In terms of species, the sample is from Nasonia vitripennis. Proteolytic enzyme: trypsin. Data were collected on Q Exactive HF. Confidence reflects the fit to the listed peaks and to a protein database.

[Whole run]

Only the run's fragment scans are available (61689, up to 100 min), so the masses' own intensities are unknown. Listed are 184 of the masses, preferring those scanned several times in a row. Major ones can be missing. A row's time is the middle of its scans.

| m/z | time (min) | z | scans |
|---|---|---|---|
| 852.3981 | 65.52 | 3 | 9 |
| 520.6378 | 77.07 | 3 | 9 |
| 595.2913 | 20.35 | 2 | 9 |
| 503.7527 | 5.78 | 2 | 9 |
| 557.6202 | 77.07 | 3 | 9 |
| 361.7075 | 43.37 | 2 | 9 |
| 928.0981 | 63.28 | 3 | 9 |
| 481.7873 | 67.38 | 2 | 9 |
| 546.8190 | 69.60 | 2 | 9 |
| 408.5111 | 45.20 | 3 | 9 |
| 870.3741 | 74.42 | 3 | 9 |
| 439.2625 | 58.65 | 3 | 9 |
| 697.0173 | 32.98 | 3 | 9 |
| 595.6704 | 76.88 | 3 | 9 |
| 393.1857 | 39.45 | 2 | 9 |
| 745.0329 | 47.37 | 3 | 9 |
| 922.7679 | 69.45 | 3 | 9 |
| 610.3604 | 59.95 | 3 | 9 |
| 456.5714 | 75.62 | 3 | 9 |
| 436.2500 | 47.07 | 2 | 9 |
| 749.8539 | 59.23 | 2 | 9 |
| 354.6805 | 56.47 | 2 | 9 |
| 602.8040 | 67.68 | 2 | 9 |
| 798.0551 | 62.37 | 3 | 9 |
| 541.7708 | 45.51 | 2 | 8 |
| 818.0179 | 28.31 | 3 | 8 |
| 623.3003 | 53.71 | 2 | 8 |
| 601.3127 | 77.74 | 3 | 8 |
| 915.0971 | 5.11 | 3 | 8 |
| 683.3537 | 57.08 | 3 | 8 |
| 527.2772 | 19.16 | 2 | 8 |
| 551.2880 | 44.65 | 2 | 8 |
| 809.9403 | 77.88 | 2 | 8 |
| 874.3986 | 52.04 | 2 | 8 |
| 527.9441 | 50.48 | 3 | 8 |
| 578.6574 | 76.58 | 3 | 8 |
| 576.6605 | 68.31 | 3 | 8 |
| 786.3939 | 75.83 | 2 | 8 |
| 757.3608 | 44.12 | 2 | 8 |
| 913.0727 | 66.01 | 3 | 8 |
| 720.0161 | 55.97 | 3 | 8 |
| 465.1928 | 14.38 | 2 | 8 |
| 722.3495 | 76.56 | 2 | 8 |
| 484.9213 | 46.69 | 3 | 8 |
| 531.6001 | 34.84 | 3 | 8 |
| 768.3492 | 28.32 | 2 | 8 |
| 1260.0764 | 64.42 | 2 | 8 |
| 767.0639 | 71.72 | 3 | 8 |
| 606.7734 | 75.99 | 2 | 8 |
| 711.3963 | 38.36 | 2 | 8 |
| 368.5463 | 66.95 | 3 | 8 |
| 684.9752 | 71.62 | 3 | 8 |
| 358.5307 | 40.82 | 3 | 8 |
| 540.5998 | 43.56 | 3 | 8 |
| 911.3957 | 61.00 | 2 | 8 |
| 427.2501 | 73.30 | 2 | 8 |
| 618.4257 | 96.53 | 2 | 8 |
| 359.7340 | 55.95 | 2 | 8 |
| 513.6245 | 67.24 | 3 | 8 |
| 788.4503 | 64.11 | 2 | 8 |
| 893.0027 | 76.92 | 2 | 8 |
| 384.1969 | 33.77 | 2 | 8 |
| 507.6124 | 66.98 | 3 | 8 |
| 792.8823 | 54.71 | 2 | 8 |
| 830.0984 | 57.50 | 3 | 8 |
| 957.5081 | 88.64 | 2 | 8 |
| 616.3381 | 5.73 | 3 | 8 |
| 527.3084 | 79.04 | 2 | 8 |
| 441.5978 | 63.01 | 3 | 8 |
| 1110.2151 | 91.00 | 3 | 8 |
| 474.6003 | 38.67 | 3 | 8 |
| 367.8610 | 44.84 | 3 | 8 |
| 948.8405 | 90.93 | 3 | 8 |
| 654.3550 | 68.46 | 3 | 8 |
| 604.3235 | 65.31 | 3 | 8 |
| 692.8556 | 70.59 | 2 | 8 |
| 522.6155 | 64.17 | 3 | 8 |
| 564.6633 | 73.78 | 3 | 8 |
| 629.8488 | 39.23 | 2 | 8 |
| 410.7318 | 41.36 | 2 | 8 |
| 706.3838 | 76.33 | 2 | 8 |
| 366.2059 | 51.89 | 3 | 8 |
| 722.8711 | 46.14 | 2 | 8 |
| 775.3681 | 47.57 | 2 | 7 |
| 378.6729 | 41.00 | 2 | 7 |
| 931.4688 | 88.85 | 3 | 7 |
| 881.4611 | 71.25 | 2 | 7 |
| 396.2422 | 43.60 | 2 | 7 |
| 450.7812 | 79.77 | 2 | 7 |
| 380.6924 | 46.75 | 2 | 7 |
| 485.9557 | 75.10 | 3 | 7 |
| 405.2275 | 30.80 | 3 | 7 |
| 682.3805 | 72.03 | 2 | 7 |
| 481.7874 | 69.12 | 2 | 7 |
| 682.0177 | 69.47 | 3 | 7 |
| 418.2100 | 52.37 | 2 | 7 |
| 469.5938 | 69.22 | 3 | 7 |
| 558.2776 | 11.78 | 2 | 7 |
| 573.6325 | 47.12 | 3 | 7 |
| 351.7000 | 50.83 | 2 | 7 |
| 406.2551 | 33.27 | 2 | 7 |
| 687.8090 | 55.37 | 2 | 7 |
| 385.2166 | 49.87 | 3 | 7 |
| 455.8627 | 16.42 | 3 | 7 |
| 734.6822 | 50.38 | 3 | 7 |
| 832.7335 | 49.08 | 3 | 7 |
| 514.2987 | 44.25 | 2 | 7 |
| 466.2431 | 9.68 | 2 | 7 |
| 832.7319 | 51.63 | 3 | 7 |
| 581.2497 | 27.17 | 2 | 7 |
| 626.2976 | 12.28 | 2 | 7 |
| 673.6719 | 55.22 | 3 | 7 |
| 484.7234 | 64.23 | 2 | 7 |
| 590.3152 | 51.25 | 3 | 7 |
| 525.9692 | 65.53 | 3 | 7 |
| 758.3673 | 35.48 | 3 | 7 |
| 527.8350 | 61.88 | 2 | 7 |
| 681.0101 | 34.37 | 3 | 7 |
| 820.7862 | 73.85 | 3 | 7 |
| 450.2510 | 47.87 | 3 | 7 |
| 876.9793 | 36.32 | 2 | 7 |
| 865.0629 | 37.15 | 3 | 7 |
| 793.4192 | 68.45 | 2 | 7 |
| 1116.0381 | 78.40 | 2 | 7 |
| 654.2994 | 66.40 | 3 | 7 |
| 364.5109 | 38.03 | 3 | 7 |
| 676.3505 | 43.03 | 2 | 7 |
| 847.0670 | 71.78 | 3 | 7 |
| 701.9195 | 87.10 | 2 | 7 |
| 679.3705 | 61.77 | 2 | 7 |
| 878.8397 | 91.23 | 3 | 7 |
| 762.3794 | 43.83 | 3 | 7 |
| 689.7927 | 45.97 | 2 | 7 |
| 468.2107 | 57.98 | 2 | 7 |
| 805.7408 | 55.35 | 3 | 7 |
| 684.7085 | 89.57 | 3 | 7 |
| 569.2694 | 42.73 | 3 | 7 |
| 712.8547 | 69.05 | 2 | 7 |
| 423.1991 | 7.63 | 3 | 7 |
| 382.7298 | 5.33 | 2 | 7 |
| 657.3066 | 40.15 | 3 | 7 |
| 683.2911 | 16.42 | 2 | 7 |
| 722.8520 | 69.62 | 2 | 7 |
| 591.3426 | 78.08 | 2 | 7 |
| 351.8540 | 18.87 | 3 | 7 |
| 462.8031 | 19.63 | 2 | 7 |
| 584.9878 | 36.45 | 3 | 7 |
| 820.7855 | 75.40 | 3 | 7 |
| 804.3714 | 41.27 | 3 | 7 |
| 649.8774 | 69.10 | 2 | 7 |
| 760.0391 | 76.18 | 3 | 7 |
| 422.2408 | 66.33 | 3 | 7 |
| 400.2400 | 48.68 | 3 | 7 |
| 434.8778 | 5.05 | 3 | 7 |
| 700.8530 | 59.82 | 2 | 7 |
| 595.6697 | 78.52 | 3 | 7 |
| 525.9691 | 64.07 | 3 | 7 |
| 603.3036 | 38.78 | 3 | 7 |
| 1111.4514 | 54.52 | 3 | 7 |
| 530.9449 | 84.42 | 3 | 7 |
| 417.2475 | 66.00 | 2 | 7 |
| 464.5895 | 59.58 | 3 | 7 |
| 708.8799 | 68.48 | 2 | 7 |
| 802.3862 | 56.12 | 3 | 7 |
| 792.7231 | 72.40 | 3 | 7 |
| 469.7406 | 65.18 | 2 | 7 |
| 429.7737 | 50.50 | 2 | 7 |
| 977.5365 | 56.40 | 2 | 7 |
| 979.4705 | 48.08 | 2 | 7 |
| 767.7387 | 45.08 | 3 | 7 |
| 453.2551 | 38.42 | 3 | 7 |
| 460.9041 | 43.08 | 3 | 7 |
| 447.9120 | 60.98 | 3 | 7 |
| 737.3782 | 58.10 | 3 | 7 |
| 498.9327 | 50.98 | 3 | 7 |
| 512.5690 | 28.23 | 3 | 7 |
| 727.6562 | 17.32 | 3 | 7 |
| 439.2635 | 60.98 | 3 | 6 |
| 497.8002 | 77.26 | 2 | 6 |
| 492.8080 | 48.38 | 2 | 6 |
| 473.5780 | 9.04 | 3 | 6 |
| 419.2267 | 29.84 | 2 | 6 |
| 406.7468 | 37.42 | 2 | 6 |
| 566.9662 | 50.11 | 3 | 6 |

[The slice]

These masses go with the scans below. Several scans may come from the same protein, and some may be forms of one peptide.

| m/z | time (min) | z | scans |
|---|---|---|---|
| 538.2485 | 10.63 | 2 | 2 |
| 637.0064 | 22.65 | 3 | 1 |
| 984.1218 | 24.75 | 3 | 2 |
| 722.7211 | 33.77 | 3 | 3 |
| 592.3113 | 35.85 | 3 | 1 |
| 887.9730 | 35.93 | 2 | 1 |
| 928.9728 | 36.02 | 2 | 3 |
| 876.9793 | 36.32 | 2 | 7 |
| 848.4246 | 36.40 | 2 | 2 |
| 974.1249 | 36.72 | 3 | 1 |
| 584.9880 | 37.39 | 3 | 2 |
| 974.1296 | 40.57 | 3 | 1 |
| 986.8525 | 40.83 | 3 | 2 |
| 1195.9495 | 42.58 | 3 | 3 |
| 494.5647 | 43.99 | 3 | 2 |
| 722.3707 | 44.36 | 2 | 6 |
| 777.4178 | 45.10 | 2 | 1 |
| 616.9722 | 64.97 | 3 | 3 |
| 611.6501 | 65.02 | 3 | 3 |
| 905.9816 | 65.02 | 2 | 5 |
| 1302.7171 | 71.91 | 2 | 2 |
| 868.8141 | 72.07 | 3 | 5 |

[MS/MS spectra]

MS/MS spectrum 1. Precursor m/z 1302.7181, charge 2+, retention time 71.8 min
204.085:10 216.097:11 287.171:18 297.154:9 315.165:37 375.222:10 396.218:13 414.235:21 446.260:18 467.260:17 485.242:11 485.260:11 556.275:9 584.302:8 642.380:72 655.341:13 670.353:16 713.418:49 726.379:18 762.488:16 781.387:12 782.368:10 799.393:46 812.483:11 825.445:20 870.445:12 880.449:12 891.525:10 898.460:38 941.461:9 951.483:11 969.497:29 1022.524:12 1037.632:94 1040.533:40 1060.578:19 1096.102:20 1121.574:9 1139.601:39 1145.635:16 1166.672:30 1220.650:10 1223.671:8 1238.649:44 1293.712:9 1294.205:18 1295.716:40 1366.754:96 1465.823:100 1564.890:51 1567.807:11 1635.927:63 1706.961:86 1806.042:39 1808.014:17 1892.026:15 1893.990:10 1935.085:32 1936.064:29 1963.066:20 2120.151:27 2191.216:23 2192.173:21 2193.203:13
Assigned peaks: 375.222 = y3+ +VEK | 446.260 = y4+ +A | 642.380 = y6+ +PV | 713.418 = y7+ +A | 812.483 = y8+ +V | 1037.632 = y10+ +PK | 1166.672 = y11+ +E | 1295.716 = y12+ +E | 1366.754 = y13+ +A | 1465.823 = y14+ +V | 1564.890 = y15+ +V | 1635.927 = y16+ +A | 1706.961 = y17+ +A | 1806.042 = y18+ +V | 1935.085 = y19+ +E | 2120.151 = y21+ +GQ | 1060.578 = y21++ | 1096.102 = y22++ +A | 1145.635 = y23++ +V | 1223.671 = y25++ +GV | 216.097 = b3+ +SAG | 315.165 = b4+ +V | 414.235 = b5+ +V | 670.353 = b8+ +AGQ | 799.393 = b9+ +E | 898.460 = b10+ +V | 969.497 = b11+ +A | 1040.533 = b12+ +A | 1139.601 = b13+ +V | 1567.807 = b17+ | 297.154 = b4-H2O+ | 396.218 = b5-H2O+ | 467.260 = b6-H2O+ | 781.387 = b9-H2O+ | 782.368 = b9-NH3+ | 880.449 = b10-H2O+ | 951.483 = b11-H2O+ | 1022.524 = b12-H2O+ | 1220.650 = b14-H2O+ | 287.171 = a4+ | 1293.712 = precursor-H2O++ | 1294.205 = precursor-NH3++
Top candidate: SAGVVAGQEVAAVVAEEPKVAPVAVEK (very high, 99%)
From: Uncharacterized protein (A0A7M7IMA8)

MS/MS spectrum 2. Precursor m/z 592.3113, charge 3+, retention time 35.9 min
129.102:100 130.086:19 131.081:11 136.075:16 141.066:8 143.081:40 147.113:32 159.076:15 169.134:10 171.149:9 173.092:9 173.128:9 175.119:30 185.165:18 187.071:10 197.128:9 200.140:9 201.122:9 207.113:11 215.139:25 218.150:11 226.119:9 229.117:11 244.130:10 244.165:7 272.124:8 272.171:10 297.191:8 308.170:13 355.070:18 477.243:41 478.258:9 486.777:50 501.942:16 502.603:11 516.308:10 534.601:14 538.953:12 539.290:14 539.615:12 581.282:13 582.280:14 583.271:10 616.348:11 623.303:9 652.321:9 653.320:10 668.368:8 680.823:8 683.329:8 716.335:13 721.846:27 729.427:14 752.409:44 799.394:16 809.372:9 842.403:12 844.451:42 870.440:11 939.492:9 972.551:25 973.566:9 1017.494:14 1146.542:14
Assigned peaks: 147.113 = y1+ +K | 218.150 = y2+ +A | 516.308 = y6+ | 668.368 = y13++ | 752.409 = y15++ +PA | 501.942 = y15+++ | 143.081 = b2+ +AA | 272.124 = b3+ +E | 129.102 = y1-H2O+ | 130.086 = y1-NH3+ | 200.140 = y2-H2O+ | 201.122 = y2-NH3+ | 244.130 = a3+
Top candidate: AAEPAKIEAVQEAGVAAK plus a sodium ion in place of a proton (+21.982 Da), site not determined (low, 40%) or other (low, 60%)
From: Uncharacterized protein (A0A7M7IMA8), if the peptide is right

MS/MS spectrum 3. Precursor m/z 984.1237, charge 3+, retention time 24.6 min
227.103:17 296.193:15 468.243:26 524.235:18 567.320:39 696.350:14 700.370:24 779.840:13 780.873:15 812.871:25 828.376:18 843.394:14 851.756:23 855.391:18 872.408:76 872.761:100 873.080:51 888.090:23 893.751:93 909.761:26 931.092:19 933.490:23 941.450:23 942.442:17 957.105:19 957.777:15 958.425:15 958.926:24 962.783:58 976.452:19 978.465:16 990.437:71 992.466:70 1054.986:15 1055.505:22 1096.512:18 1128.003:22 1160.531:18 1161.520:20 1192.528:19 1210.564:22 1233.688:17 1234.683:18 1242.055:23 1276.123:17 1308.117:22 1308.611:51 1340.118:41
Assigned peaks: 812.871 = y13++ | 990.437 = y16++ +PEE | 1128.003 = y18++ +M[+15.9949]K | 1192.528 = y19++ +E | 1242.055 = y20++ +V | 1340.118 = y22++ +PV | 893.751 = y22+++ | 468.243 = b5+ | 567.320 = b6+ +V | 696.350 = b7+ +E | 843.394 = b8+ +M[+15.9949] | 1160.531 = y19-CH4SO++ | 1308.117 = y22-CH4SO++ | 1308.611 = b12-H2O+ | 962.783 = precursor-CH4SO+++ | 296.193 = internal PVV | 700.370 = internal PVVEM[+15.9949]K
Top candidate: AAEPVVEM[+15.9949]KPEEPKMEM[+31.9898]PQKDEMTK (very low, 15%) or AAEPVVEMKPEEPKM[+31.9898]EMPQKDEM[+15.9949]TK (very low, 10%) or AAEPVVEM[+15.9949]KPEEPKM[+31.9898]EMPQKDEMTK (very low, 10%) or AAEPVVEM[+15.9949]KPEEPKMEMPQKDEM[+31.9898]TK (very low, 5%) or other (low, 60%)
The site of the modification is ambiguous.
From: Uncharacterized protein (A0A7M7IMA8), if the peptide is right

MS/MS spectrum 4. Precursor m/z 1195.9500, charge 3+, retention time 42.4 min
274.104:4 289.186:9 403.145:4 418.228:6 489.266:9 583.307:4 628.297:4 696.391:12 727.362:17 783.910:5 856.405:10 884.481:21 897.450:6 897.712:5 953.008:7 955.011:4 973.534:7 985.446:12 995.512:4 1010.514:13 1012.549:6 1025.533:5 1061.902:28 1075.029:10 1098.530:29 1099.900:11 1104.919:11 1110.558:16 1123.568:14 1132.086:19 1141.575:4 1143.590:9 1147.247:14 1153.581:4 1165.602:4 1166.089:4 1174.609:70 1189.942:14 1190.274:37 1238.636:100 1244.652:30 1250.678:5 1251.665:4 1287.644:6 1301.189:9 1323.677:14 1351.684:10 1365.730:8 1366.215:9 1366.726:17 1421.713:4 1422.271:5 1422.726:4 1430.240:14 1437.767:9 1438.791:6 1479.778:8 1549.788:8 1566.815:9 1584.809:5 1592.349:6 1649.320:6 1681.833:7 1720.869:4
Assigned peaks: 289.186 = y3+ +AAK | 418.228 = y4+ +E | 489.266 = y5+ +A | 884.481 = y9+ | 1012.549 = y10+ +Q | 1141.575 = y11+ +E | 1238.636 = y12+ +P | 1366.726 = y13+ +K | 1437.767 = y14+ +A | 1566.815 = y15+ +E | 783.910 = y15++ | 1681.833 = y16+ +D | 955.011 = y18++ +VK | 1132.086 = y21++ +PQE | 1244.652 = y23++ +PK | 1301.189 = y24++ +L | 1365.730 = y25++ +E | 1430.240 = y26++ +E | 1479.778 = y27++ +V | 1592.349 = y29++ +PK | 1104.919 = y30+++ +E | 274.104 = b3+ +SAD | 403.145 = b4+ +E | 628.297 = b6+ +PK | 727.362 = b7+ +V | 856.405 = b8+ +E | 985.446 = b9+ +E | 1098.530 = b10+ +L | 1323.677 = b12+ +PK | 953.008 = b17++ | 1010.514 = b18++ +D | 1075.029 = b19++ +E | 1110.558 = b20++ +A | 1174.609 = b21++ +K | 1287.644 = b23++ +PE | 1351.684 = b24++ +Q | 1584.809 = b29++ | 1649.320 = b30++ +E | 995.512 = y10-NH3+ | 1123.568 = y11-H2O+ | 1549.788 = y15-NH3+ | 1421.713 = y26-NH3++ | 1165.602 = b21-H2O++ | 1166.089 = b21-NH3++ | 1189.942 = precursor-H2O+++ | 1190.274 = precursor-NH3+++ | 583.307 = internal PKVEE | 696.391 = internal PKVEEL
Top candidate: SADEPKVEELPKPQEVKDEAKPEQPANIAEAAK (very high, 99%)
From: Uncharacterized protein (A0A7M7IMA8)

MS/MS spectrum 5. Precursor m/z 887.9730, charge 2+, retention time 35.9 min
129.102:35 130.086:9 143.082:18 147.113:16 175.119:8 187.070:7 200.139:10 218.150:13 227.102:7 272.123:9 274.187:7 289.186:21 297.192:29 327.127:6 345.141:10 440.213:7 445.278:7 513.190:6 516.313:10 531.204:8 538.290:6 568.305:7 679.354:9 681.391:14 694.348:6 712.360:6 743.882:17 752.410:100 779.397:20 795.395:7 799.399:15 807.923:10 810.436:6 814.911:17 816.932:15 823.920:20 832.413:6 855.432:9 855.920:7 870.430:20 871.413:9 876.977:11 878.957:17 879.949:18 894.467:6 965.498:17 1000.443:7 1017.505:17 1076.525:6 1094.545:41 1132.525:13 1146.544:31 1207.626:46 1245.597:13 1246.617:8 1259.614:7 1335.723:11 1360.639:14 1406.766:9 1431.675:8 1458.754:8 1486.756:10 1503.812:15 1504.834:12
Assigned peaks: 147.113 = y1+ +K | 218.150 = y2+ +A | 289.186 = y3+ +A | 445.278 = y5+ +GV | 516.313 = y6+ +A | 795.395 = y8+ +QE[+21.9819] | 894.467 = y9+ +V | 965.498 = y10+ +A | 1094.545 = y11+ +E | 1207.626 = y12+ +I | 1335.723 = y13+ +K | 1406.766 = y14+ +A | 1503.812 = y15+ +P | 752.410 = y15++ | 816.932 = y16++ +E | 143.082 = b2+ +AA | 272.123 = b3+ +E | 440.213 = b5+ +PA | 568.305 = b6+ +K | 681.391 = b7+ +I | 810.436 = b8+ +E | 1259.614 = b12+ | 694.348 = b14++ +AG | 1486.756 = b15+ +V | 743.882 = b15++ | 779.397 = b16++ +A | 814.911 = b17++ +A | 129.102 = y1-H2O+ | 130.086 = y1-NH3+ | 200.139 = y2-H2O+ | 1076.525 = y11-H2O+ | 807.923 = y16-H2O++ | 1458.754 = a15+ | 878.957 = precursor-H2O++ | 227.102 = internal EP | 297.192 = internal PAK
Top candidate: AAEPAKIEAVQEAGVAAK with a sodium ion in place of a proton (+21.982 Da); the site is not settled (high, 90%)
From: Uncharacterized protein (A0A7M7IMA8)

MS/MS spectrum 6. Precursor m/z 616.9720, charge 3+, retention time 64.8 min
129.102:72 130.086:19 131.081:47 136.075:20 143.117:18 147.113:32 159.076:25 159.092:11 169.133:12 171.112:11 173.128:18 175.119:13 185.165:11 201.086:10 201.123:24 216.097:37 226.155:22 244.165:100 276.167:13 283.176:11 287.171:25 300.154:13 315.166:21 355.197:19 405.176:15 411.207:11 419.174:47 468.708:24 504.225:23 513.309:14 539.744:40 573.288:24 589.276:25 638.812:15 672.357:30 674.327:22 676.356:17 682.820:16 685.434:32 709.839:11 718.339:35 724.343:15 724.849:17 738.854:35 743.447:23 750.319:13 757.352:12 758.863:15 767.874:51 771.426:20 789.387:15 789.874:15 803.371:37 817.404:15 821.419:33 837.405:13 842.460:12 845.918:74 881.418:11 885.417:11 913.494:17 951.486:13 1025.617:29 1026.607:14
Relative to scan 1, this peptide measures about 755.53 Da lighter. Shared peaks include scan 1's b3+ and b4+. Moved by the same mass, divided by the ion's charge: that scan's y21++ to 682.820 (y13++ here), y22++ to 718.339 (y14++ here), y23++ to 767.874 (y15++ here), y25++ to 845.918 (y17++ here).
Assigned peaks: 147.113 = y1+ +K | 244.165 = y2+ +P | 573.288 = y5+ +AEE | 672.357 = y6+ +V | 771.426 = y7+ +V | 842.460 = y8+ +A | 913.494 = y9+ +A | 682.820 = y13++ | 718.339 = y14++ +A | 767.874 = y15++ +V | 817.404 = y16++ +V | 845.918 = y17++ +G | 159.076 = b2+ +SA | 216.097 = b3+ +G | 315.166 = b4+ +V | 129.102 = y1-H2O+ | 130.086 = y1-NH3+ | 226.155 = y2-H2O+ | 355.197 = y3-H2O+ | 758.863 = y15-H2O++ | 837.405 = y17-NH3++ | 131.081 = a2+ | 287.171 = a4+ | 143.117 = internal VA-CO | 171.112 = internal VA | 201.086 = internal AE | 300.154 = internal VAE
Top candidate: SAGVVAGQEVAAVVAEEPK and a calcium ion in place of two protons (+37.947 Da), position not fixed by the fragments (high, 90%)
From: Uncharacterized protein (A0A7M7IMA8)

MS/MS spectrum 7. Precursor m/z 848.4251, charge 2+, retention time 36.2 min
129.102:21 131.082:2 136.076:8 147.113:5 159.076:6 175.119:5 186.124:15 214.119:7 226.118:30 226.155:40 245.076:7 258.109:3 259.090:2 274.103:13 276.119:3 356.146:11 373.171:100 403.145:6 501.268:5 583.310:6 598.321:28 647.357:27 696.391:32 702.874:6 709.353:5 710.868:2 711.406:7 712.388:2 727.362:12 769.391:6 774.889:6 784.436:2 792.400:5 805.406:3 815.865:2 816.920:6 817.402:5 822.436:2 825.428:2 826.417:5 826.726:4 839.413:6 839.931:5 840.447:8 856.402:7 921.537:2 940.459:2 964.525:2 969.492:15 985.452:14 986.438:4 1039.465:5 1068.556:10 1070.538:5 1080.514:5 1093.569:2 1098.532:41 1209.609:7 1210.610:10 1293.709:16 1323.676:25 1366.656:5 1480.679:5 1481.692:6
Relative to scan 4, this peptide measures about 1889.99 Da lighter. Recurring here: scan 4's b3+, b4+, b7+, b8+, b9+, b10+ and b12+. Moved by the same mass, divided by the ion's charge: that scan's y29++ to 647.357 (y11++ here).
Assigned peaks: 276.119 = y2+ +QE | 373.171 = y3+ +P | 501.268 = y4+ +K | 598.321 = y5+ +P | 711.406 = y6+ +L | 840.447 = y7+ +E | 969.492 = y8+ +E | 1068.556 = y9+ +V | 1293.709 = y11+ +PK | 647.357 = y11++ | 769.391 = y13++ +DE | 159.076 = b2+ +SA | 274.103 = b3+ +D | 403.145 = b4+ +E | 727.362 = b7+ +PKV | 856.402 = b8+ +E | 985.452 = b9+ +E | 1098.532 = b10+ +L | 1323.676 = b12+ +PK | 710.868 = b13++ +P | 774.889 = b14++ +Q | 258.109 = y2-H2O+ | 259.090 = y2-NH3+ | 356.146 = y3-NH3+ | 822.436 = y7-H2O+ | 702.874 = y12-H2O++ | 709.353 = b7-H2O+ | 1080.514 = b10-H2O+ | 131.082 = a2+ | 1070.538 = a10+ | 839.413 = precursor-H2O++ | 226.118 = internal PQ | 226.155 = internal PK | 245.076 = internal DE | 583.310 = internal PKVEE | 696.391 = internal PKVEEL
Top candidate: SADEPKVEELPKPQE (very high, 99%)
From: Uncharacterized protein (A0A7M7IMA8)

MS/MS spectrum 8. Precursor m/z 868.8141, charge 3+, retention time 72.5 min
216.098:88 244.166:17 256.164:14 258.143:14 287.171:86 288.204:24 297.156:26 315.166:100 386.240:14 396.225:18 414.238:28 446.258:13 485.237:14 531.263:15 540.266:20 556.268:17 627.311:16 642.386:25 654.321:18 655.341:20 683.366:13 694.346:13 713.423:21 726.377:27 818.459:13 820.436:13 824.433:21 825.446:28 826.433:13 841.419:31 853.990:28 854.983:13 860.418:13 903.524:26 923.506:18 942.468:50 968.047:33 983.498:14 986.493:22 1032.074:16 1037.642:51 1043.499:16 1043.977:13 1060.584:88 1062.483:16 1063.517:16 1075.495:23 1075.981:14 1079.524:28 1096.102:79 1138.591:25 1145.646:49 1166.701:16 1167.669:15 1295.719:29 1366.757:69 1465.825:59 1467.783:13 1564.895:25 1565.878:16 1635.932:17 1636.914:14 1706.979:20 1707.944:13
The same neutral mass as scan 1, at another charge. The peaks in common include that scan's y13+, y14+, y15+, y16+, y17+, y21++, y22++ and y23++.
Assigned peaks: 446.258 = y4+ | 642.386 = y6+ +PV | 713.423 = y7+ +A | 1037.642 = y10+ +PKV | 1295.719 = y12+ +EE | 1366.757 = y13+ +A | 1465.825 = y14+ +V | 1564.895 = y15+ +V | 1635.932 = y16+ +A | 818.459 = y16++ | 1706.979 = y17+ +A | 853.990 = y17++ | 903.524 = y18++ +V | 968.047 = y19++ +E | 1032.074 = y20++ +Q | 1060.584 = y21++ +G | 1096.102 = y22++ +A | 1145.646 = y23++ +V | 216.098 = b3+ +SAG | 315.166 = b4+ +V | 414.238 = b5+ +V | 258.143 = y2-H2O+ | 297.156 = b4-H2O+ | 396.225 = b5-H2O+ | 287.171 = a4+ | 386.240 = a5+ | 256.164 = internal GVV
Top candidate: SAGVVAGQEVAAVVAEEPKVAPVAVEK (very high, 99%)
From: Uncharacterized protein (A0A7M7IMA8)

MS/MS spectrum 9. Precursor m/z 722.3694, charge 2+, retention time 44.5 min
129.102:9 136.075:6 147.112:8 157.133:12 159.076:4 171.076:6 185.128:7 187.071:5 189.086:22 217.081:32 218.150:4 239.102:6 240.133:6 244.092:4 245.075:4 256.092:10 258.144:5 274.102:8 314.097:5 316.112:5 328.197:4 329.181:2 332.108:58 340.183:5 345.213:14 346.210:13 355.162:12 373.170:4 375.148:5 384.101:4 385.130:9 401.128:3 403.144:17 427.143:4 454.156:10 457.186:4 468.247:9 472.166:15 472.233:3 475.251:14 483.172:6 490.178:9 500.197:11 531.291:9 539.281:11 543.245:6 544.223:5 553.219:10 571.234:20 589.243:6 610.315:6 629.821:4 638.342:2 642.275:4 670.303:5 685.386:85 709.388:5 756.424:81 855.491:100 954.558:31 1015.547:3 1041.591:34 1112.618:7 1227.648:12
Assigned peaks: 147.112 = y1+ +K | 218.150 = y2+ +A | 346.210 = y3+ +Q | 475.251 = y4+ +E | 685.386 = y6+ +PI | 756.424 = y7+ +A | 855.491 = y8+ +V | 954.558 = y9+ +V | 1041.591 = y10+ +S | 1112.618 = y11+ +A | 1227.648 = y12+ +D | 217.081 = b2+ +SE | 332.108 = b3+ +D | 403.144 = b4+ +A | 490.178 = b5+ +S | 589.243 = b6+ +V | 129.102 = y1-H2O+ | 328.197 = y3-H2O+ | 329.181 = y3-NH3+ | 314.097 = b3-H2O+ | 385.130 = b4-H2O+ | 472.166 = b5-H2O+ | 571.234 = b6-H2O+ | 670.303 = b7-H2O+ | 189.086 = a2+ | 375.148 = a4+ | 159.076 = internal AS | 187.071 = internal DA | 240.133 = internal ASV-H2O | 245.075 = internal ED | 256.092 = internal DAS-H2O | 258.144 = internal ASV | 274.102 = internal DAS | 316.112 = internal EDA | 340.183 = internal PIE | 373.170 = internal DASV | 468.247 = internal PIEQ | 539.281 = internal PIEQA
Top candidate: SEDASVVAPIEQAK (very high, 99%)
From: Uncharacterized protein (A0A7M7IMA8)

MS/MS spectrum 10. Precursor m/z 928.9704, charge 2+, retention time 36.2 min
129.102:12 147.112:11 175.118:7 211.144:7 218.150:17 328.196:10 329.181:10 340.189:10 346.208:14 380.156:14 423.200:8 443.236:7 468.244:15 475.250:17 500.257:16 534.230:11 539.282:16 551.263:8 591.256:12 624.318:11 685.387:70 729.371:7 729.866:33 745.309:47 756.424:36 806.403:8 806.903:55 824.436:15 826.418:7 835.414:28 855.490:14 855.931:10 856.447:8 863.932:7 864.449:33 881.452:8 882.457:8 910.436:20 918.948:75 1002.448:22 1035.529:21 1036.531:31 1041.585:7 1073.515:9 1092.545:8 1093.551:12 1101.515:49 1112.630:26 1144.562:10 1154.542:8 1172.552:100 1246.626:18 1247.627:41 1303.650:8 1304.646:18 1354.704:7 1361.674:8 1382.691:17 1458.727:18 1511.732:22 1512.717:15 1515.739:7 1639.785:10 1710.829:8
Against scan 9, the neutral mass is about 413.20 Da heavier. The peaks in common include that scan's y2+, y3+, y4+, y6+, y7+, y8+, y10+ and y11+. Shifted by that mass: scan 9's b3+ to 745.309 (b6+ here), b6+ to 1002.448 (b9+ here).
Assigned peaks: 147.112 = y1+ +K | 218.150 = y2+ +A | 346.208 = y3+ +Q | 475.250 = y4+ +E | 685.387 = y6+ +PI | 756.424 = y7+ +A | 855.490 = y8+ +V | 1041.585 = y10+ +SV | 1112.630 = y11+ +A | 864.449 = y16++ | 745.309 = b6+ | 1002.448 = b9+ +ASV | 1101.515 = b10+ +V | 551.263 = b10++ | 1172.552 = b11+ +A | 1382.691 = b13+ +PI | 1511.732 = b14+ +E | 1639.785 = b15+ +Q | 1710.829 = b16+ +A | 129.102 = y1-H2O+ | 328.196 = y3-H2O+ | 329.181 = y3-NH3+ | 1154.542 = b11-H2O+ | 1073.515 = a10+ | 1144.562 = a11+ | 211.144 = internal PI | 340.189 = internal PIE | 468.244 = internal PIEQ | 539.282 = internal PIEQA
Top candidate: EQRSEDASVVAPIEQAK (very high, 99%)
From: Uncharacterized protein (A0A7M7IMA8)
Probably mixed in: QGGPGPGGPGGPGGPGGLGGPNR, charge 2, m/z 927.45; its peaks: 175.118 = y1+ | 443.236 = y4+ | 500.257 = y5+ | 824.436 = y9+ | 881.452 = y10+ | 1035.529 = y12+ | 1246.626 = y15+ | 1303.650 = y16+

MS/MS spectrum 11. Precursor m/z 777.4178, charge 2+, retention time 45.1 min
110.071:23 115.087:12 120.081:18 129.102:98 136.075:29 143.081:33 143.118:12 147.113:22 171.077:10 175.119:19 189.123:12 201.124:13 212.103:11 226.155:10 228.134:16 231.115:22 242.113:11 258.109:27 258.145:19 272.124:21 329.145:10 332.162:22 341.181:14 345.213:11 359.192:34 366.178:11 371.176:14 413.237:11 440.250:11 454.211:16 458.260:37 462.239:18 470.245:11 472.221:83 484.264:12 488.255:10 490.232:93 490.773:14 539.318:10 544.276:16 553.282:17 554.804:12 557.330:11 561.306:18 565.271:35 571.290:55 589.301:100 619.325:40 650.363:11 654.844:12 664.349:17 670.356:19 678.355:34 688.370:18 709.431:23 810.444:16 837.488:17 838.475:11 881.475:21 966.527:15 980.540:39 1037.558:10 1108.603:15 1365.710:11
Relative to scan 5, this peptide measures about 221.11 Da lighter. The peaks in common include that scan's b2+, b3+ and b8+.
Assigned peaks: 189.123 = y2+ +VA | 143.081 = b2+ +AA | 272.124 = b3+ +E | 810.444 = b8+ | 881.475 = b9+ +A | 980.540 = b10+ +V | 490.773 = b10++ | 1108.603 = b11+ +Q | 554.804 = b11++ | 619.325 = b12++ +E | 654.844 = b13++ +A | 1365.710 = b14+ +G | 228.134 = y3-H2O+ | 115.087 = a2+
Top candidate: AAEPAKIEAVQEAGVA (very high, 99%)
From: Uncharacterized protein (A0A7M7IMA8)

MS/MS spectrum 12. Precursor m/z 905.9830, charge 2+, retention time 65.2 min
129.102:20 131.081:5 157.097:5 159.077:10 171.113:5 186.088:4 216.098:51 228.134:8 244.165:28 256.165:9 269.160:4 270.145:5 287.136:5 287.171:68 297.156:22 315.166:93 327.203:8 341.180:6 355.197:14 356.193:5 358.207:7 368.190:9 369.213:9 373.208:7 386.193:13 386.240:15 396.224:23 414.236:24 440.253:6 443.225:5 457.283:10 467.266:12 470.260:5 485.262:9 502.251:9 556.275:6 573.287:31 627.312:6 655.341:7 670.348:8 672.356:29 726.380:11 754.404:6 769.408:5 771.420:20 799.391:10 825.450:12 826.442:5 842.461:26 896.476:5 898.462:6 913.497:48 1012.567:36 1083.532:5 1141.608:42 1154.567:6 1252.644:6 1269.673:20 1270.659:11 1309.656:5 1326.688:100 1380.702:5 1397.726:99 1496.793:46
Relative to scan 6, the neutral mass is about 37.94 Da lighter. The peaks in common include that scan's b3+, b4+, y2+, y5+, y6+, y7+, y8+ and y9+.
Assigned peaks: 244.165 = y2+ +PK | 373.208 = y3+ +E | 502.251 = y4+ +E | 573.287 = y5+ +A | 672.356 = y6+ +V | 771.420 = y7+ +V | 842.461 = y8+ +A | 913.497 = y9+ +A | 1012.567 = y10+ +V | 1141.608 = y11+ +E | 1269.673 = y12+ +Q | 1326.688 = y13+ +G | 1397.726 = y14+ +A | 1496.793 = y15+ +V | 159.077 = b2+ +SA | 216.098 = b3+ +G | 315.166 = b4+ +V | 414.236 = b5+ +V | 670.348 = b8+ +AGQ | 799.391 = b9+ +E | 898.462 = b10+ +V | 129.102 = y1-H2O+ | 355.197 = y3-H2O+ | 754.404 = y7-NH3+ | 896.476 = y9-NH3+ | 1252.644 = y12-NH3+ | 1309.656 = y13-NH3+ | 1380.702 = y14-NH3+ | 297.156 = b4-H2O+ | 396.224 = b5-H2O+ | 467.266 = b6-H2O+ | 131.081 = a2+ | 287.171 = a4+ | 386.240 = a5+ | 157.097 = internal GV | 171.113 = internal VA | 186.088 = internal GQ | 228.134 = internal AGV | 256.165 = internal GVV | 327.203 = internal AGVV | 356.193 = internal VAGQ
Top candidate: SAGVVAGQEVAAVVAEEPK (very high, 99%)
From: Uncharacterized protein (A0A7M7IMA8)

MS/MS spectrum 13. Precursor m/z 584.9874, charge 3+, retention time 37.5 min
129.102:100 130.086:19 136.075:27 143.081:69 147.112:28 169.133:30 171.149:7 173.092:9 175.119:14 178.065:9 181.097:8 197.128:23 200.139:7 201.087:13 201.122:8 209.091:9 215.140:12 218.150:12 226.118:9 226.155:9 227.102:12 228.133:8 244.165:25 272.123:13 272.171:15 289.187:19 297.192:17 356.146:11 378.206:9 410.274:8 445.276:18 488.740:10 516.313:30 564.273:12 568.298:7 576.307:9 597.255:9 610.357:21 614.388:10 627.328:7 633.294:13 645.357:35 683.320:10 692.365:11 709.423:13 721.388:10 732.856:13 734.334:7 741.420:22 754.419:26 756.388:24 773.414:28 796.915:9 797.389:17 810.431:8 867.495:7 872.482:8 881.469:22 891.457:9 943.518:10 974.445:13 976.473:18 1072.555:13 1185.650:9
Compared with scan 5, this peptide measures about 21.99 Da lighter. Recurring here: that scan's b2+, b3+, b8+, y1+, y2+, y3+, y5+ and y6+. Shifted by that mass: that scan's y8+ to 773.414, y9+ to 872.482, y10+ to 943.518, y11+ to 1072.555, y12+ to 1185.650.
Assigned peaks: 147.112 = y1+ +K | 218.150 = y2+ +A | 289.187 = y3+ +A | 445.276 = y5+ +GV | 516.313 = y6+ +A | 645.357 = y7+ +E | 773.414 = y8+ +Q | 872.482 = y9+ +V | 943.518 = y10+ +A | 1072.555 = y11+ +E | 1185.650 = y12+ +I | 741.420 = y15++ +PAK | 143.081 = b2+ +AA | 272.123 = b3+ +E | 810.431 = b8+ | 881.469 = b9+ +A | 129.102 = y1-H2O+ | 130.086 = y1-NH3+ | 200.139 = y2-H2O+ | 201.122 = y2-NH3+ | 756.388 = y8-NH3+ | 378.206 = y8-H2O++ | 228.133 = internal AGV | 297.192 = internal PAK | 410.274 = internal PAKI | 610.357 = internal PAKIEA
Top candidate: AAEPAKIEAVQEAGVAAK (very high, 99%)
From: Uncharacterized protein (A0A7M7IMA8)

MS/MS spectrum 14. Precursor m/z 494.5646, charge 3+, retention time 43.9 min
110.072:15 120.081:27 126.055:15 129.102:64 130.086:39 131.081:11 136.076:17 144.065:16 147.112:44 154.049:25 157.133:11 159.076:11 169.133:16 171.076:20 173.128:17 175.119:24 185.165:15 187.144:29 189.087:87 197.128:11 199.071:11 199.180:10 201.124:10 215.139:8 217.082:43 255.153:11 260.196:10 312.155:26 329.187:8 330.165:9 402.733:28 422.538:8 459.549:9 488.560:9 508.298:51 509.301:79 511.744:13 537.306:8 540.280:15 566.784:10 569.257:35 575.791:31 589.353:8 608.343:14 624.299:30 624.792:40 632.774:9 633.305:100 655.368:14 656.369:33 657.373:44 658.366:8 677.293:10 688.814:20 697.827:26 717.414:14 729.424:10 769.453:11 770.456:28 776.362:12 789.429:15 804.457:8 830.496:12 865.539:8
Assigned peaks: 147.112 = y1+ +K | 575.791 = y11++ | 633.305 = y12++ +D | 422.538 = y12+++ | 697.827 = y13++ +E | 217.082 = b2+ +SE | 129.102 = y1-H2O+ | 130.086 = y1-NH3+ | 201.124 = y2-NH3+ | 776.362 = y7-H2O+ | 566.784 = y11-H2O++ | 624.299 = y12-H2O++ | 624.792 = y12-NH3++ | 688.814 = y13-H2O++ | 199.071 = b2-H2O+ | 189.087 = a2+ | 488.560 = precursor-H2O+++
Top candidate: SEDASVVAPIEQAK and a calcium ion in place of two protons (+37.947 Da), position not fixed by the fragments (low, 40%) or other (low, 60%)
From: Uncharacterized protein (A0A7M7IMA8), if the peptide is right

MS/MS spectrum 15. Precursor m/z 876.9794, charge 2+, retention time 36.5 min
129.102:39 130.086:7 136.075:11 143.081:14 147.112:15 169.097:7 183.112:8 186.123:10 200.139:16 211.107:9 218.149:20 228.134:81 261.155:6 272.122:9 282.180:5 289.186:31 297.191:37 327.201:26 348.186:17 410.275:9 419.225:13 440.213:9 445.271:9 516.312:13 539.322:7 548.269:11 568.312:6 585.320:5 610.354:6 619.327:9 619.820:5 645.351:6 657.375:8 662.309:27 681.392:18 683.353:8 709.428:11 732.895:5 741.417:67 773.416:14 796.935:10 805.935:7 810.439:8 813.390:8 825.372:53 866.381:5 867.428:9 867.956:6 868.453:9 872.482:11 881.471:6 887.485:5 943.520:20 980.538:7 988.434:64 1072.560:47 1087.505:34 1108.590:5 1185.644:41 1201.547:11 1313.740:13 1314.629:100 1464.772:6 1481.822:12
The same neutral mass as scan 13, at another charge. Shared peaks include that scan's y6+, y7+, y8+, y9+, y10+, y11+, y12+ and y15++.
Assigned peaks: 147.112 = y1+ +K | 218.149 = y2+ +A | 289.186 = y3+ +A | 445.271 = y5+ +GV | 516.312 = y6+ +A | 645.351 = y7+ +E | 773.416 = y8+ +Q | 872.482 = y9+ +V | 943.520 = y10+ +A | 1072.560 = y11+ +E | 1185.644 = y12+ +I | 1313.740 = y13+ +K | 657.375 = y13++ | 1481.822 = y15+ +PA | 741.417 = y15++ | 805.935 = y16++ +E | 143.081 = b2+ +AA | 272.122 = b3+ +E | 440.213 = b5+ +PA | 568.312 = b6+ +K | 681.392 = b7+ +I | 810.439 = b8+ +E | 881.471 = b9+ +A | 980.538 = b10+ +V | 1108.590 = b11+ +Q | 619.327 = b12++ +E | 683.353 = b14++ +AG | 1464.772 = b15+ +V | 732.895 = b15++ | 129.102 = y1-H2O+ | 130.086 = y1-NH3+ | 200.139 = y2-H2O+ | 796.935 = y16-H2O++ | 868.453 = precursor-NH3++ | 169.097 = internal PA | 228.134 = internal VQ | 297.191 = internal PAK | 410.275 = internal PAKI | 539.322 = internal PAKIE | 610.354 = internal PAKIEA
Top candidate: AAEPAKIEAVQEAGVAAK (very high, 99%)
From: Uncharacterized protein (A0A7M7IMA8)

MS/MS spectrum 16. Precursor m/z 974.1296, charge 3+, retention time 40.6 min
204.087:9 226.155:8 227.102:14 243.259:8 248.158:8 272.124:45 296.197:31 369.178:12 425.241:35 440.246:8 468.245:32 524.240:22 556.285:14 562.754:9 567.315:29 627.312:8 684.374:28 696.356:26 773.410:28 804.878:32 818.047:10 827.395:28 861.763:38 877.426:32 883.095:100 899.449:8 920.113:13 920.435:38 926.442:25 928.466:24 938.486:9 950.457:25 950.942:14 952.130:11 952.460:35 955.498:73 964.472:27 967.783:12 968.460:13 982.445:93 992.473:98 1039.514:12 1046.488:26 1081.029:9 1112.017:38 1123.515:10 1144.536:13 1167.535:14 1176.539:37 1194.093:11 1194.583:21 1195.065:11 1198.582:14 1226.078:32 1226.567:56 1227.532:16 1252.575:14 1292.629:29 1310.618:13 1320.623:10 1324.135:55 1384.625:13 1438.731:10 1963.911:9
Assigned peaks: 248.158 = y2+ +TK | 524.240 = y4+ +EM[+15.9949] | 992.473 = y8+ | 1123.515 = y9+ +M | 1252.575 = y10+ +E | 804.878 = y13++ +PKM | 1963.911 = y16+ +PEE | 982.445 = y16++ | 1046.488 = y17++ +K | 1112.017 = y18++ +M | 1176.539 = y19++ +E | 1226.078 = y20++ +V | 1324.135 = y22++ +PV | 883.095 = y22+++ | 272.124 = b3+ +AAE | 369.178 = b4+ +P | 468.245 = b5+ +V | 567.315 = b6+ +V | 696.356 = b7+ +E | 827.395 = b8+ +M | 955.498 = b9+ +K | 1310.618 = b12+ +PEE | 1144.536 = y19-CH4SO++ | 1167.535 = y19-H2O++ | 1292.629 = b12-H2O+ | 952.130 = precursor-CH4SO+++ | 967.783 = precursor-NH3+++ | 226.155 = internal KP | 227.102 = internal EP | 296.197 = internal PVV | 425.241 = internal EPVV | 556.285 = internal PVVEM | 684.374 = internal PVVEMK | 952.460 = precursor-CH4SO+++ iso1
Top candidate: AAEPVVEMKPEEPKMEMPQKDEM[+15.9949]TK selected as M+2 (very high, 99%)
From: Uncharacterized protein (A0A7M7IMA8)

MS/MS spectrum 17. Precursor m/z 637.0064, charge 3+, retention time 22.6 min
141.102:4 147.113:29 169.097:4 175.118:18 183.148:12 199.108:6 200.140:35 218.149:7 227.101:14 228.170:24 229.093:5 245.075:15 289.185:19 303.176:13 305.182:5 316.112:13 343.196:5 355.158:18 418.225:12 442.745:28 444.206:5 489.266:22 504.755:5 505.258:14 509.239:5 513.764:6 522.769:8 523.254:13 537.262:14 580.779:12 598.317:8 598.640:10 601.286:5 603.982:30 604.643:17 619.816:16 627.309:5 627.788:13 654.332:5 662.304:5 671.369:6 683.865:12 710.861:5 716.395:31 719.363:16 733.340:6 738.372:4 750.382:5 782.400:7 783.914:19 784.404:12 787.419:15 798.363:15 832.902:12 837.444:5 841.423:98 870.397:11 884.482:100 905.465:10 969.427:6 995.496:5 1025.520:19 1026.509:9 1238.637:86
Relative to scan 4, this peptide measures about 1676.83 Da lighter. Recurring here: scan 4's y3+, y4+, y5+, y9+, y12+ and y15++.
Assigned peaks: 147.113 = y1+ +K | 218.149 = y2+ +A | 289.185 = y3+ +A | 418.225 = y4+ +E | 489.266 = y5+ +A | 716.395 = y7+ +NI | 787.419 = y8+ +A | 884.482 = y9+ +P | 442.745 = y9++ | 1238.637 = y12+ +PEQ | 619.816 = y12++ | 683.865 = y13++ +K | 783.914 = y15++ +EA | 841.423 = y16++ +D | 905.465 = y17++ +K | 603.982 = y17+++ | 228.170 = b2+ +VK | 343.196 = b3+ +D | 671.369 = b6+ +EAK | 1025.520 = b9+ +PEQ | 654.332 = b12++ +PAN | 710.861 = b13++ +I | 200.140 = y2-H2O+ | 995.496 = y10-NH3+ | 832.902 = y16-NH3++ | 504.755 = b9-NH3++ | 141.102 = internal PA-CO | 169.097 = internal PA | 199.108 = internal PE-CO | 227.101 = internal PE | 245.075 = internal DE | 316.112 = internal DEA | 355.158 = internal PEQ | 444.206 = internal KDEA
Top candidate: VKDEAKPEQPANIAEAAK (very high, 99%)
From: Uncharacterized protein (A0A7M7IMA8)

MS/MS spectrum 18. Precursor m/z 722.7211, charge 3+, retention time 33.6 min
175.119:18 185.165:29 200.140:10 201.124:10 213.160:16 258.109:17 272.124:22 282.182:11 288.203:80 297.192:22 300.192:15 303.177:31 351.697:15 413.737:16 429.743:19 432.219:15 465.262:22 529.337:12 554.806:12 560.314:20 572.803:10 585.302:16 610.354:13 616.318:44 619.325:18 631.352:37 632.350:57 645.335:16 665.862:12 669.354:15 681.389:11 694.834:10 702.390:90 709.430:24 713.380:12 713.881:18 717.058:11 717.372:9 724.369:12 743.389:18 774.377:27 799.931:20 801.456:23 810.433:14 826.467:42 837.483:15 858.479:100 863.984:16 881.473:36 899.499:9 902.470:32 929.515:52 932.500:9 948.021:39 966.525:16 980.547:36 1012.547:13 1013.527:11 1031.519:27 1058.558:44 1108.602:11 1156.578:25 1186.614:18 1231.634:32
Against scan 15, the neutral mass is about 413.20 Da heavier. The peaks in common include that scan's b3+, b7+, b8+, b9+, b10+, b11+ and b12++. Moved by the same mass: scan 15's y1+ to 560.314 (y4+ here), y2+ to 631.352 (y5+ here), y3+ to 702.390 (y6+ here), y5+ to 858.479 (y8+ here), y6+ to 929.515 (y9+ here).
Assigned peaks: 175.119 = y1+ +R | 303.177 = y2+ +Q | 432.219 = y3+ +E | 560.314 = y4+ +K | 631.352 = y5+ +A | 702.390 = y6+ +A | 351.697 = y6++ | 801.456 = y7+ +V | 858.479 = y8+ +G | 429.743 = y8++ | 929.515 = y9+ +A | 465.262 = y9++ | 1058.558 = y10+ +E | 1186.614 = y11+ +Q | 743.389 = y14++ +EAV | 799.931 = y15++ +I | 863.984 = y16++ +K | 899.499 = y17++ +A | 948.021 = y18++ +P | 632.350 = y18+++ | 1012.547 = y19++ +E | 272.124 = b3+ +AAE | 681.389 = b7+ | 810.433 = b8+ +E | 881.473 = b9+ +A | 980.547 = b10+ +V | 1108.602 = b11+ +Q | 554.806 = b11++ | 619.325 = b12++ +E | 932.500 = b19++ | 585.302 = y11-NH3++ | 724.369 = b15-NH3++ | 200.140 = internal AK | 258.109 = internal QE | 297.192 = internal PAK | 610.354 = internal PAKIEA
Top candidate: AAEPAKIEAVQEAGVAAKEQR (very high, 99%)
From: Uncharacterized protein (A0A7M7IMA8)
Probably mixed in: LVSLEKENQDLR, charge 2, m/z 722.39; its peaks: 213.160 = b2+ | 288.203 = y2+ | 300.192 = b3+ | 645.335 = y5+ | 774.377 = y6+ | 902.470 = y7+ | 1156.578 = b10+ | 1231.634 = y10+

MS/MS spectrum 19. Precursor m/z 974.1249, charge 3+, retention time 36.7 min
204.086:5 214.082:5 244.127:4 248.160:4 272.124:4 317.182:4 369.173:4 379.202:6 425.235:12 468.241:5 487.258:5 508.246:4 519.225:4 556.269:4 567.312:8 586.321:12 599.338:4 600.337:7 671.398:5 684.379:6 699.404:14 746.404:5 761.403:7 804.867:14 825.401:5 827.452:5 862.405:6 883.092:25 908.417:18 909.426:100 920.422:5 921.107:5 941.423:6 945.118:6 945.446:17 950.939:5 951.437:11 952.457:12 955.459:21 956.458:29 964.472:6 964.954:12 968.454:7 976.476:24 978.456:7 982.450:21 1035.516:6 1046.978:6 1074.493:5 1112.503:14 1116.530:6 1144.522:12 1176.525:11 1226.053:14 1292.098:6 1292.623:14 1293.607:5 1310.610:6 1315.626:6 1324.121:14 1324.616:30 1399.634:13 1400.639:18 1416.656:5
Assigned peaks: 248.160 = y2+ +TK | 379.202 = y3+ +M | 508.246 = y4+ +E | 976.476 = y8+ | 804.867 = y13++ | 982.450 = y16++ +PEE | 1176.525 = y19++ +EMK | 1226.053 = y20++ +V | 1324.121 = y22++ +PV | 272.124 = b3+ +AAE | 369.173 = b4+ +P | 468.241 = b5+ +V | 567.312 = b6+ +V | 1310.610 = b12+ | 862.405 = y7-NH3+ | 1144.522 = y19-CH4SO++ | 1315.626 = y22-NH3++ | 1035.516 = b10-NH3+ | 1292.623 = b12-H2O+ | 1293.607 = b12-NH3+ | 244.127 = a3+ | 425.235 = internal EPVV | 1324.616 = y22++ iso1
Top candidate: AAEPVVEMKPEEPKM[+15.9949]EMPQKDEMTK selected as M+2 (low, 55%) or AAEPVVEMKPEEPKMEM[+15.9949]PQKDEMTK selected as M+2 (very low, 35%)
The site of the modification is ambiguous.
From: Uncharacterized protein (A0A7M7IMA8)

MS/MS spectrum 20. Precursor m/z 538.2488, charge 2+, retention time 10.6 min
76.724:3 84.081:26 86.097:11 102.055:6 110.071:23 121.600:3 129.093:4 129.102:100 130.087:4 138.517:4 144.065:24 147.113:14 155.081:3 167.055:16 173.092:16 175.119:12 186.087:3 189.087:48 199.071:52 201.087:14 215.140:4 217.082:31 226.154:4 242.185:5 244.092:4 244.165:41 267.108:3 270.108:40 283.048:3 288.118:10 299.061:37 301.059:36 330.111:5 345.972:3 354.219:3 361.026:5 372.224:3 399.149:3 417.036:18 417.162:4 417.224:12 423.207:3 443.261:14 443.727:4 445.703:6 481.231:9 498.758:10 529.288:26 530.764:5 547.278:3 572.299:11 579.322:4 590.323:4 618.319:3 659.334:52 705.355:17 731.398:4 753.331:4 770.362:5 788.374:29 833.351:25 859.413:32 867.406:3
Assigned peaks: 147.113 = y1+ +K | 244.165 = y2+ +P | 372.224 = y3+ +Q | 443.261 = y4+ +A | 572.299 = y5+ +E | 659.334 = y6+ +S | 788.374 = y7+ +E | 859.413 = y8+ +A | 217.082 = b2+ +DT | 288.118 = b3+ +A | 417.162 = b4+ +E | 129.102 = y1-H2O+ | 130.087 = y1-NH3+ | 226.154 = y2-H2O+ | 770.362 = y7-H2O+ | 199.071 = b2-H2O+ | 270.108 = b3-H2O+ | 399.149 = b4-H2O+ | 189.087 = a2+ | 155.081 = internal TA-H2O | 173.092 = internal TA | 201.087 = internal AE | 84.081 = K-NH3 immonium | 102.055 = E immonium
Top candidate: DTAESEAQPK (very high, 99%)
From: Uncharacterized protein (A0A7M7IMA8)

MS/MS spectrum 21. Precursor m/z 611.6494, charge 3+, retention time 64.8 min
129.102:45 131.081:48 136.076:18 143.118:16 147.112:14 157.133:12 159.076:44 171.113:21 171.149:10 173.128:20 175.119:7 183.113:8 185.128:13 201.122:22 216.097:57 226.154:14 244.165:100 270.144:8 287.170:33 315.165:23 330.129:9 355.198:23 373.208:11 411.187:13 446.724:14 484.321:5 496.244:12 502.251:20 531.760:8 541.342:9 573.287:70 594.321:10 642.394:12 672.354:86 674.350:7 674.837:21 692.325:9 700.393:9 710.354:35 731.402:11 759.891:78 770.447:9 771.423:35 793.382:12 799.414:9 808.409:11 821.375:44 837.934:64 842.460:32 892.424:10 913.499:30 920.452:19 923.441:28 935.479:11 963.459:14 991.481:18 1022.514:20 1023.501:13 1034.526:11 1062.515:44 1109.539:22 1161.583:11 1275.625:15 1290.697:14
Compared with scan 12, the neutral mass is about 21.97 Da heavier. Shared peaks include that scan's y2+, y3+, y4+, y5+, y6+, y7+, y8+ and y9+. Moved by the same mass: scan 12's b9+ to 821.375.
Assigned peaks: 147.112 = y1+ +K | 244.165 = y2+ +P | 373.208 = y3+ +E | 502.251 = y4+ +E | 573.287 = y5+ +A | 672.354 = y6+ +V | 771.423 = y7+ +V | 842.460 = y8+ +A | 913.499 = y9+ +A | 674.837 = y13++ | 710.354 = y14++ +A | 759.891 = y15++ +V | 837.934 = y17++ +GV | 159.076 = b2+ +SA | 216.097 = b3+ +G | 315.165 = b4+ +V | 821.375 = b9+ | 991.481 = b11+ +VA | 1062.515 = b12+ +A | 1161.583 = b13+ +V | 129.102 = y1-H2O+ | 226.154 = y2-H2O+ | 355.198 = y3-H2O+ | 131.081 = a2+ | 287.170 = a4+ | 793.382 = a9+ | 1034.526 = a12+ | 143.118 = internal VA-CO | 171.113 = internal VA | 330.129 = internal AEE
Top candidate: SAGVVAGQEVAAVVAEEPK + a sodium ion in place of a proton (+21.982 Da) (site open) (high, 90%)
From: Uncharacterized protein (A0A7M7IMA8)

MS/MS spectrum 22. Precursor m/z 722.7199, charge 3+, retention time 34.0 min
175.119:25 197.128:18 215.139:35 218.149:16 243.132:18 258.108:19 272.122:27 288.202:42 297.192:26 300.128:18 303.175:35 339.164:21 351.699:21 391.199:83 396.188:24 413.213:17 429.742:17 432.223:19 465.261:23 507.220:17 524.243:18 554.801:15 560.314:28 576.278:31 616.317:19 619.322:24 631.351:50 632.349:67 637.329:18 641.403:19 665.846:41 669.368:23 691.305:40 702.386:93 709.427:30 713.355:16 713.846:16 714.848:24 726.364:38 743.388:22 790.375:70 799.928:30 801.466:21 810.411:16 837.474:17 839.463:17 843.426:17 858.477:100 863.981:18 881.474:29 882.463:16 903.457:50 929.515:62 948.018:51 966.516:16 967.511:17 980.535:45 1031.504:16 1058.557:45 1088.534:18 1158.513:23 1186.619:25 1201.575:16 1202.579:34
The same precursor as scan 18 and at about the same time. Recurring here: scan 18's y9++, y10+, y11+, y14++, y15++, y16++, y18++ and y18+++.
Assigned peaks: 175.119 = y1+ +R | 303.175 = y2+ +Q | 432.223 = y3+ +E | 560.314 = y4+ +K | 631.351 = y5+ +A | 702.386 = y6+ +A | 351.699 = y6++ | 801.466 = y7+ +V | 858.477 = y8+ +G | 429.742 = y8++ | 929.515 = y9+ +A | 465.261 = y9++ | 1058.557 = y10+ +E | 1186.619 = y11+ +Q | 743.388 = y14++ +EAV | 799.928 = y15++ +I | 863.981 = y16++ +K | 948.018 = y18++ +PA | 632.349 = y18+++ | 272.122 = b3+ +AAE | 881.474 = b9+ | 980.535 = b10+ +V | 554.801 = b11++ +Q | 619.322 = b12++ +E | 215.139 = internal IE-CO | 243.132 = internal IE | 258.108 = internal QE | 297.192 = internal PAK
Top candidate: AAEPAKIEAVQEAGVAAKEQR (very high, 99%)
From: Uncharacterized protein (A0A7M7IMA8)

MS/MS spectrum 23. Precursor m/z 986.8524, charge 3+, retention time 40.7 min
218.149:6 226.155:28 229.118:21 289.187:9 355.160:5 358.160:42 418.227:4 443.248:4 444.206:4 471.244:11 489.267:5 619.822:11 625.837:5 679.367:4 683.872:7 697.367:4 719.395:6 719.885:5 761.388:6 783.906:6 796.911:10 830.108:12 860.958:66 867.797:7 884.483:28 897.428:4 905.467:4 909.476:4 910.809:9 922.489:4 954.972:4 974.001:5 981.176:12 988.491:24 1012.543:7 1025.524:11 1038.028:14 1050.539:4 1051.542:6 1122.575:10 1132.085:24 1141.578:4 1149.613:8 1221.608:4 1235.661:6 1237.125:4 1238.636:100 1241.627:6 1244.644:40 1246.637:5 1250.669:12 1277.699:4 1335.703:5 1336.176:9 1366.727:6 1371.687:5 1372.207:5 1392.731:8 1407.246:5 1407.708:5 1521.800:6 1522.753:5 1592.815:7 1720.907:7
Against scan 4, the neutral mass is about 627.29 Da lighter. Recurring here: that scan's y9+, y10+, y11+, y12+, y13+, y15++, y21++ and y23++. Moved by the same mass, divided by the ion's charge: that scan's b8+ to 229.118 (b2+ here), b9+ to 358.160 (b3+ here), b10+ to 471.244 (b4+ here), b19++ to 761.388 (b13++ here), b20++ to 796.911 (b14++ here).
Assigned peaks: 218.149 = y2+ +AK | 289.187 = y3+ +A | 418.227 = y4+ +E | 489.267 = y5+ +A | 884.483 = y9+ | 1012.543 = y10+ +Q | 1141.578 = y11+ +E | 1238.636 = y12+ +P | 619.822 = y12++ | 1366.727 = y13+ +K | 683.872 = y13++ | 719.395 = y14++ +A | 783.906 = y15++ +E | 905.467 = y17++ +KD | 1132.085 = y21++ | 1244.644 = y23++ +PK | 867.797 = y24+++ +L | 910.809 = y25+++ +E | 229.118 = b2+ +VE | 358.160 = b3+ +E | 471.244 = b4+ +L | 1050.539 = b9+ | 1149.613 = b10+ +V | 1277.699 = b11+ +K | 1392.731 = b12+ +D | 1521.800 = b13+ +E | 761.388 = b13++ | 1592.815 = b14+ +A | 796.911 = b14++ | 1720.907 = b15+ +K | 860.958 = b15++ | 909.476 = b16++ +P | 974.001 = b17++ +E | 1038.028 = b18++ +Q | 1235.661 = b22++ | 1335.703 = b24++ +AE | 1221.608 = y12-NH3+ | 679.367 = b6-NH3+ | 443.248 = a4+ | 981.176 = precursor-NH3+++ | 226.155 = internal PK | 355.160 = internal PQE | 444.206 = internal KDEA
Top candidate: VEELPKPQEVKDEAKPEQPANIAEAAK (very high, 99%)
From: Uncharacterized protein (A0A7M7IMA8)

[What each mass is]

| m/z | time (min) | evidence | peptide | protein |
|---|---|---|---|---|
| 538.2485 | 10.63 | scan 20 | DTAESEAQPK | Uncharacterized protein (A0A7M7IMA8) |
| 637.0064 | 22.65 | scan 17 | VKDEAKPEQPANIAEAAK | Uncharacterized protein (A0A7M7IMA8) |
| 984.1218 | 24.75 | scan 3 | AAEPVVEM[+15.9949]KPEEPKMEM[+31.9898]PQKDEMTK (only a guess) | Uncharacterized protein (A0A7M7IMA8), if the peptide is right |
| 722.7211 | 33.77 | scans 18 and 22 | AAEPAKIEAVQEAGVAAKEQR | Uncharacterized protein (A0A7M7IMA8) |
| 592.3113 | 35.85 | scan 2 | AAEPAKIEAVQEAGVAAK + a sodium ion in place of a proton (+21.982 Da) (site open) (only a guess) | Uncharacterized protein (A0A7M7IMA8), if the peptide is right |
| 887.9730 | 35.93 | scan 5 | AAEPAKIEAVQEAGVAAK with a sodium ion in place of a proton (+21.982 Da) (unlocalised) | Uncharacterized protein (A0A7M7IMA8) |
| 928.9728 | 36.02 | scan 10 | EQRSEDASVVAPIEQAK | Uncharacterized protein (A0A7M7IMA8) |
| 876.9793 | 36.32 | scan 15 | AAEPAKIEAVQEAGVAAK | Uncharacterized protein (A0A7M7IMA8) |
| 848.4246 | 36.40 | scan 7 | SADEPKVEELPKPQE | Uncharacterized protein (A0A7M7IMA8) |
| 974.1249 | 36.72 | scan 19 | AAEPVVEMKPEEPKM[+15.9949]EMPQKDEMTK selected as M+2 (site uncertain) | Uncharacterized protein (A0A7M7IMA8) |
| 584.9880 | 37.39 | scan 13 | AAEPAKIEAVQEAGVAAK | Uncharacterized protein (A0A7M7IMA8) |
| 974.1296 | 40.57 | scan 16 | AAEPVVEMKPEEPKMEMPQKDEM[+15.9949]TK selected as M+2 | Uncharacterized protein (A0A7M7IMA8) |
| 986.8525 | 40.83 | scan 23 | VEELPKPQEVKDEAKPEQPANIAEAAK | Uncharacterized protein (A0A7M7IMA8) |
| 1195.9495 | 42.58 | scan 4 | SADEPKVEELPKPQEVKDEAKPEQPANIAEAAK | Uncharacterized protein (A0A7M7IMA8) |
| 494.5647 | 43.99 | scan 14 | SEDASVVAPIEQAK + a calcium ion in place of two protons (+37.947 Da) (site open) (only a guess) | Uncharacterized protein (A0A7M7IMA8), if the peptide is right |
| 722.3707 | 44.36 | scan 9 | SEDASVVAPIEQAK | Uncharacterized protein (A0A7M7IMA8) |
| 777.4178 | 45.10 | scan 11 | AAEPAKIEAVQEAGVA | Uncharacterized protein (A0A7M7IMA8) |
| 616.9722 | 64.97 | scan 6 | SAGVVAGQEVAAVVAEEPK + a calcium ion in place of two protons (+37.947 Da) (site open) | Uncharacterized protein (A0A7M7IMA8) |
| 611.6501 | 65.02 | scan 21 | SAGVVAGQEVAAVVAEEPK + a sodium ion in place of a proton (+21.982 Da) (site open) | Uncharacterized protein (A0A7M7IMA8) |
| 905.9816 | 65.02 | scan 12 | SAGVVAGQEVAAVVAEEPK | Uncharacterized protein (A0A7M7IMA8) |
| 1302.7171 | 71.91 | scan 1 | SAGVVAGQEVAAVVAEEPKVAPVAVEK | Uncharacterized protein (A0A7M7IMA8) |
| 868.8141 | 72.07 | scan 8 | SAGVVAGQEVAAVVAEEPKVAPVAVEK | Uncharacterized protein (A0A7M7IMA8) |

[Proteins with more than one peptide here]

- Scans 1, 4, 5, 6, 7, 8, 9, 10, 11, 12, 13, 15, 16, 17, 18, 19, 20, 21, 22 and 23: 13 peptides of Uncharacterized protein (A0A7M7IMA8). These scans cover residues 319-390 and 394-451 of its 524 residues. Scans 2, 3 and 14 may belong here too.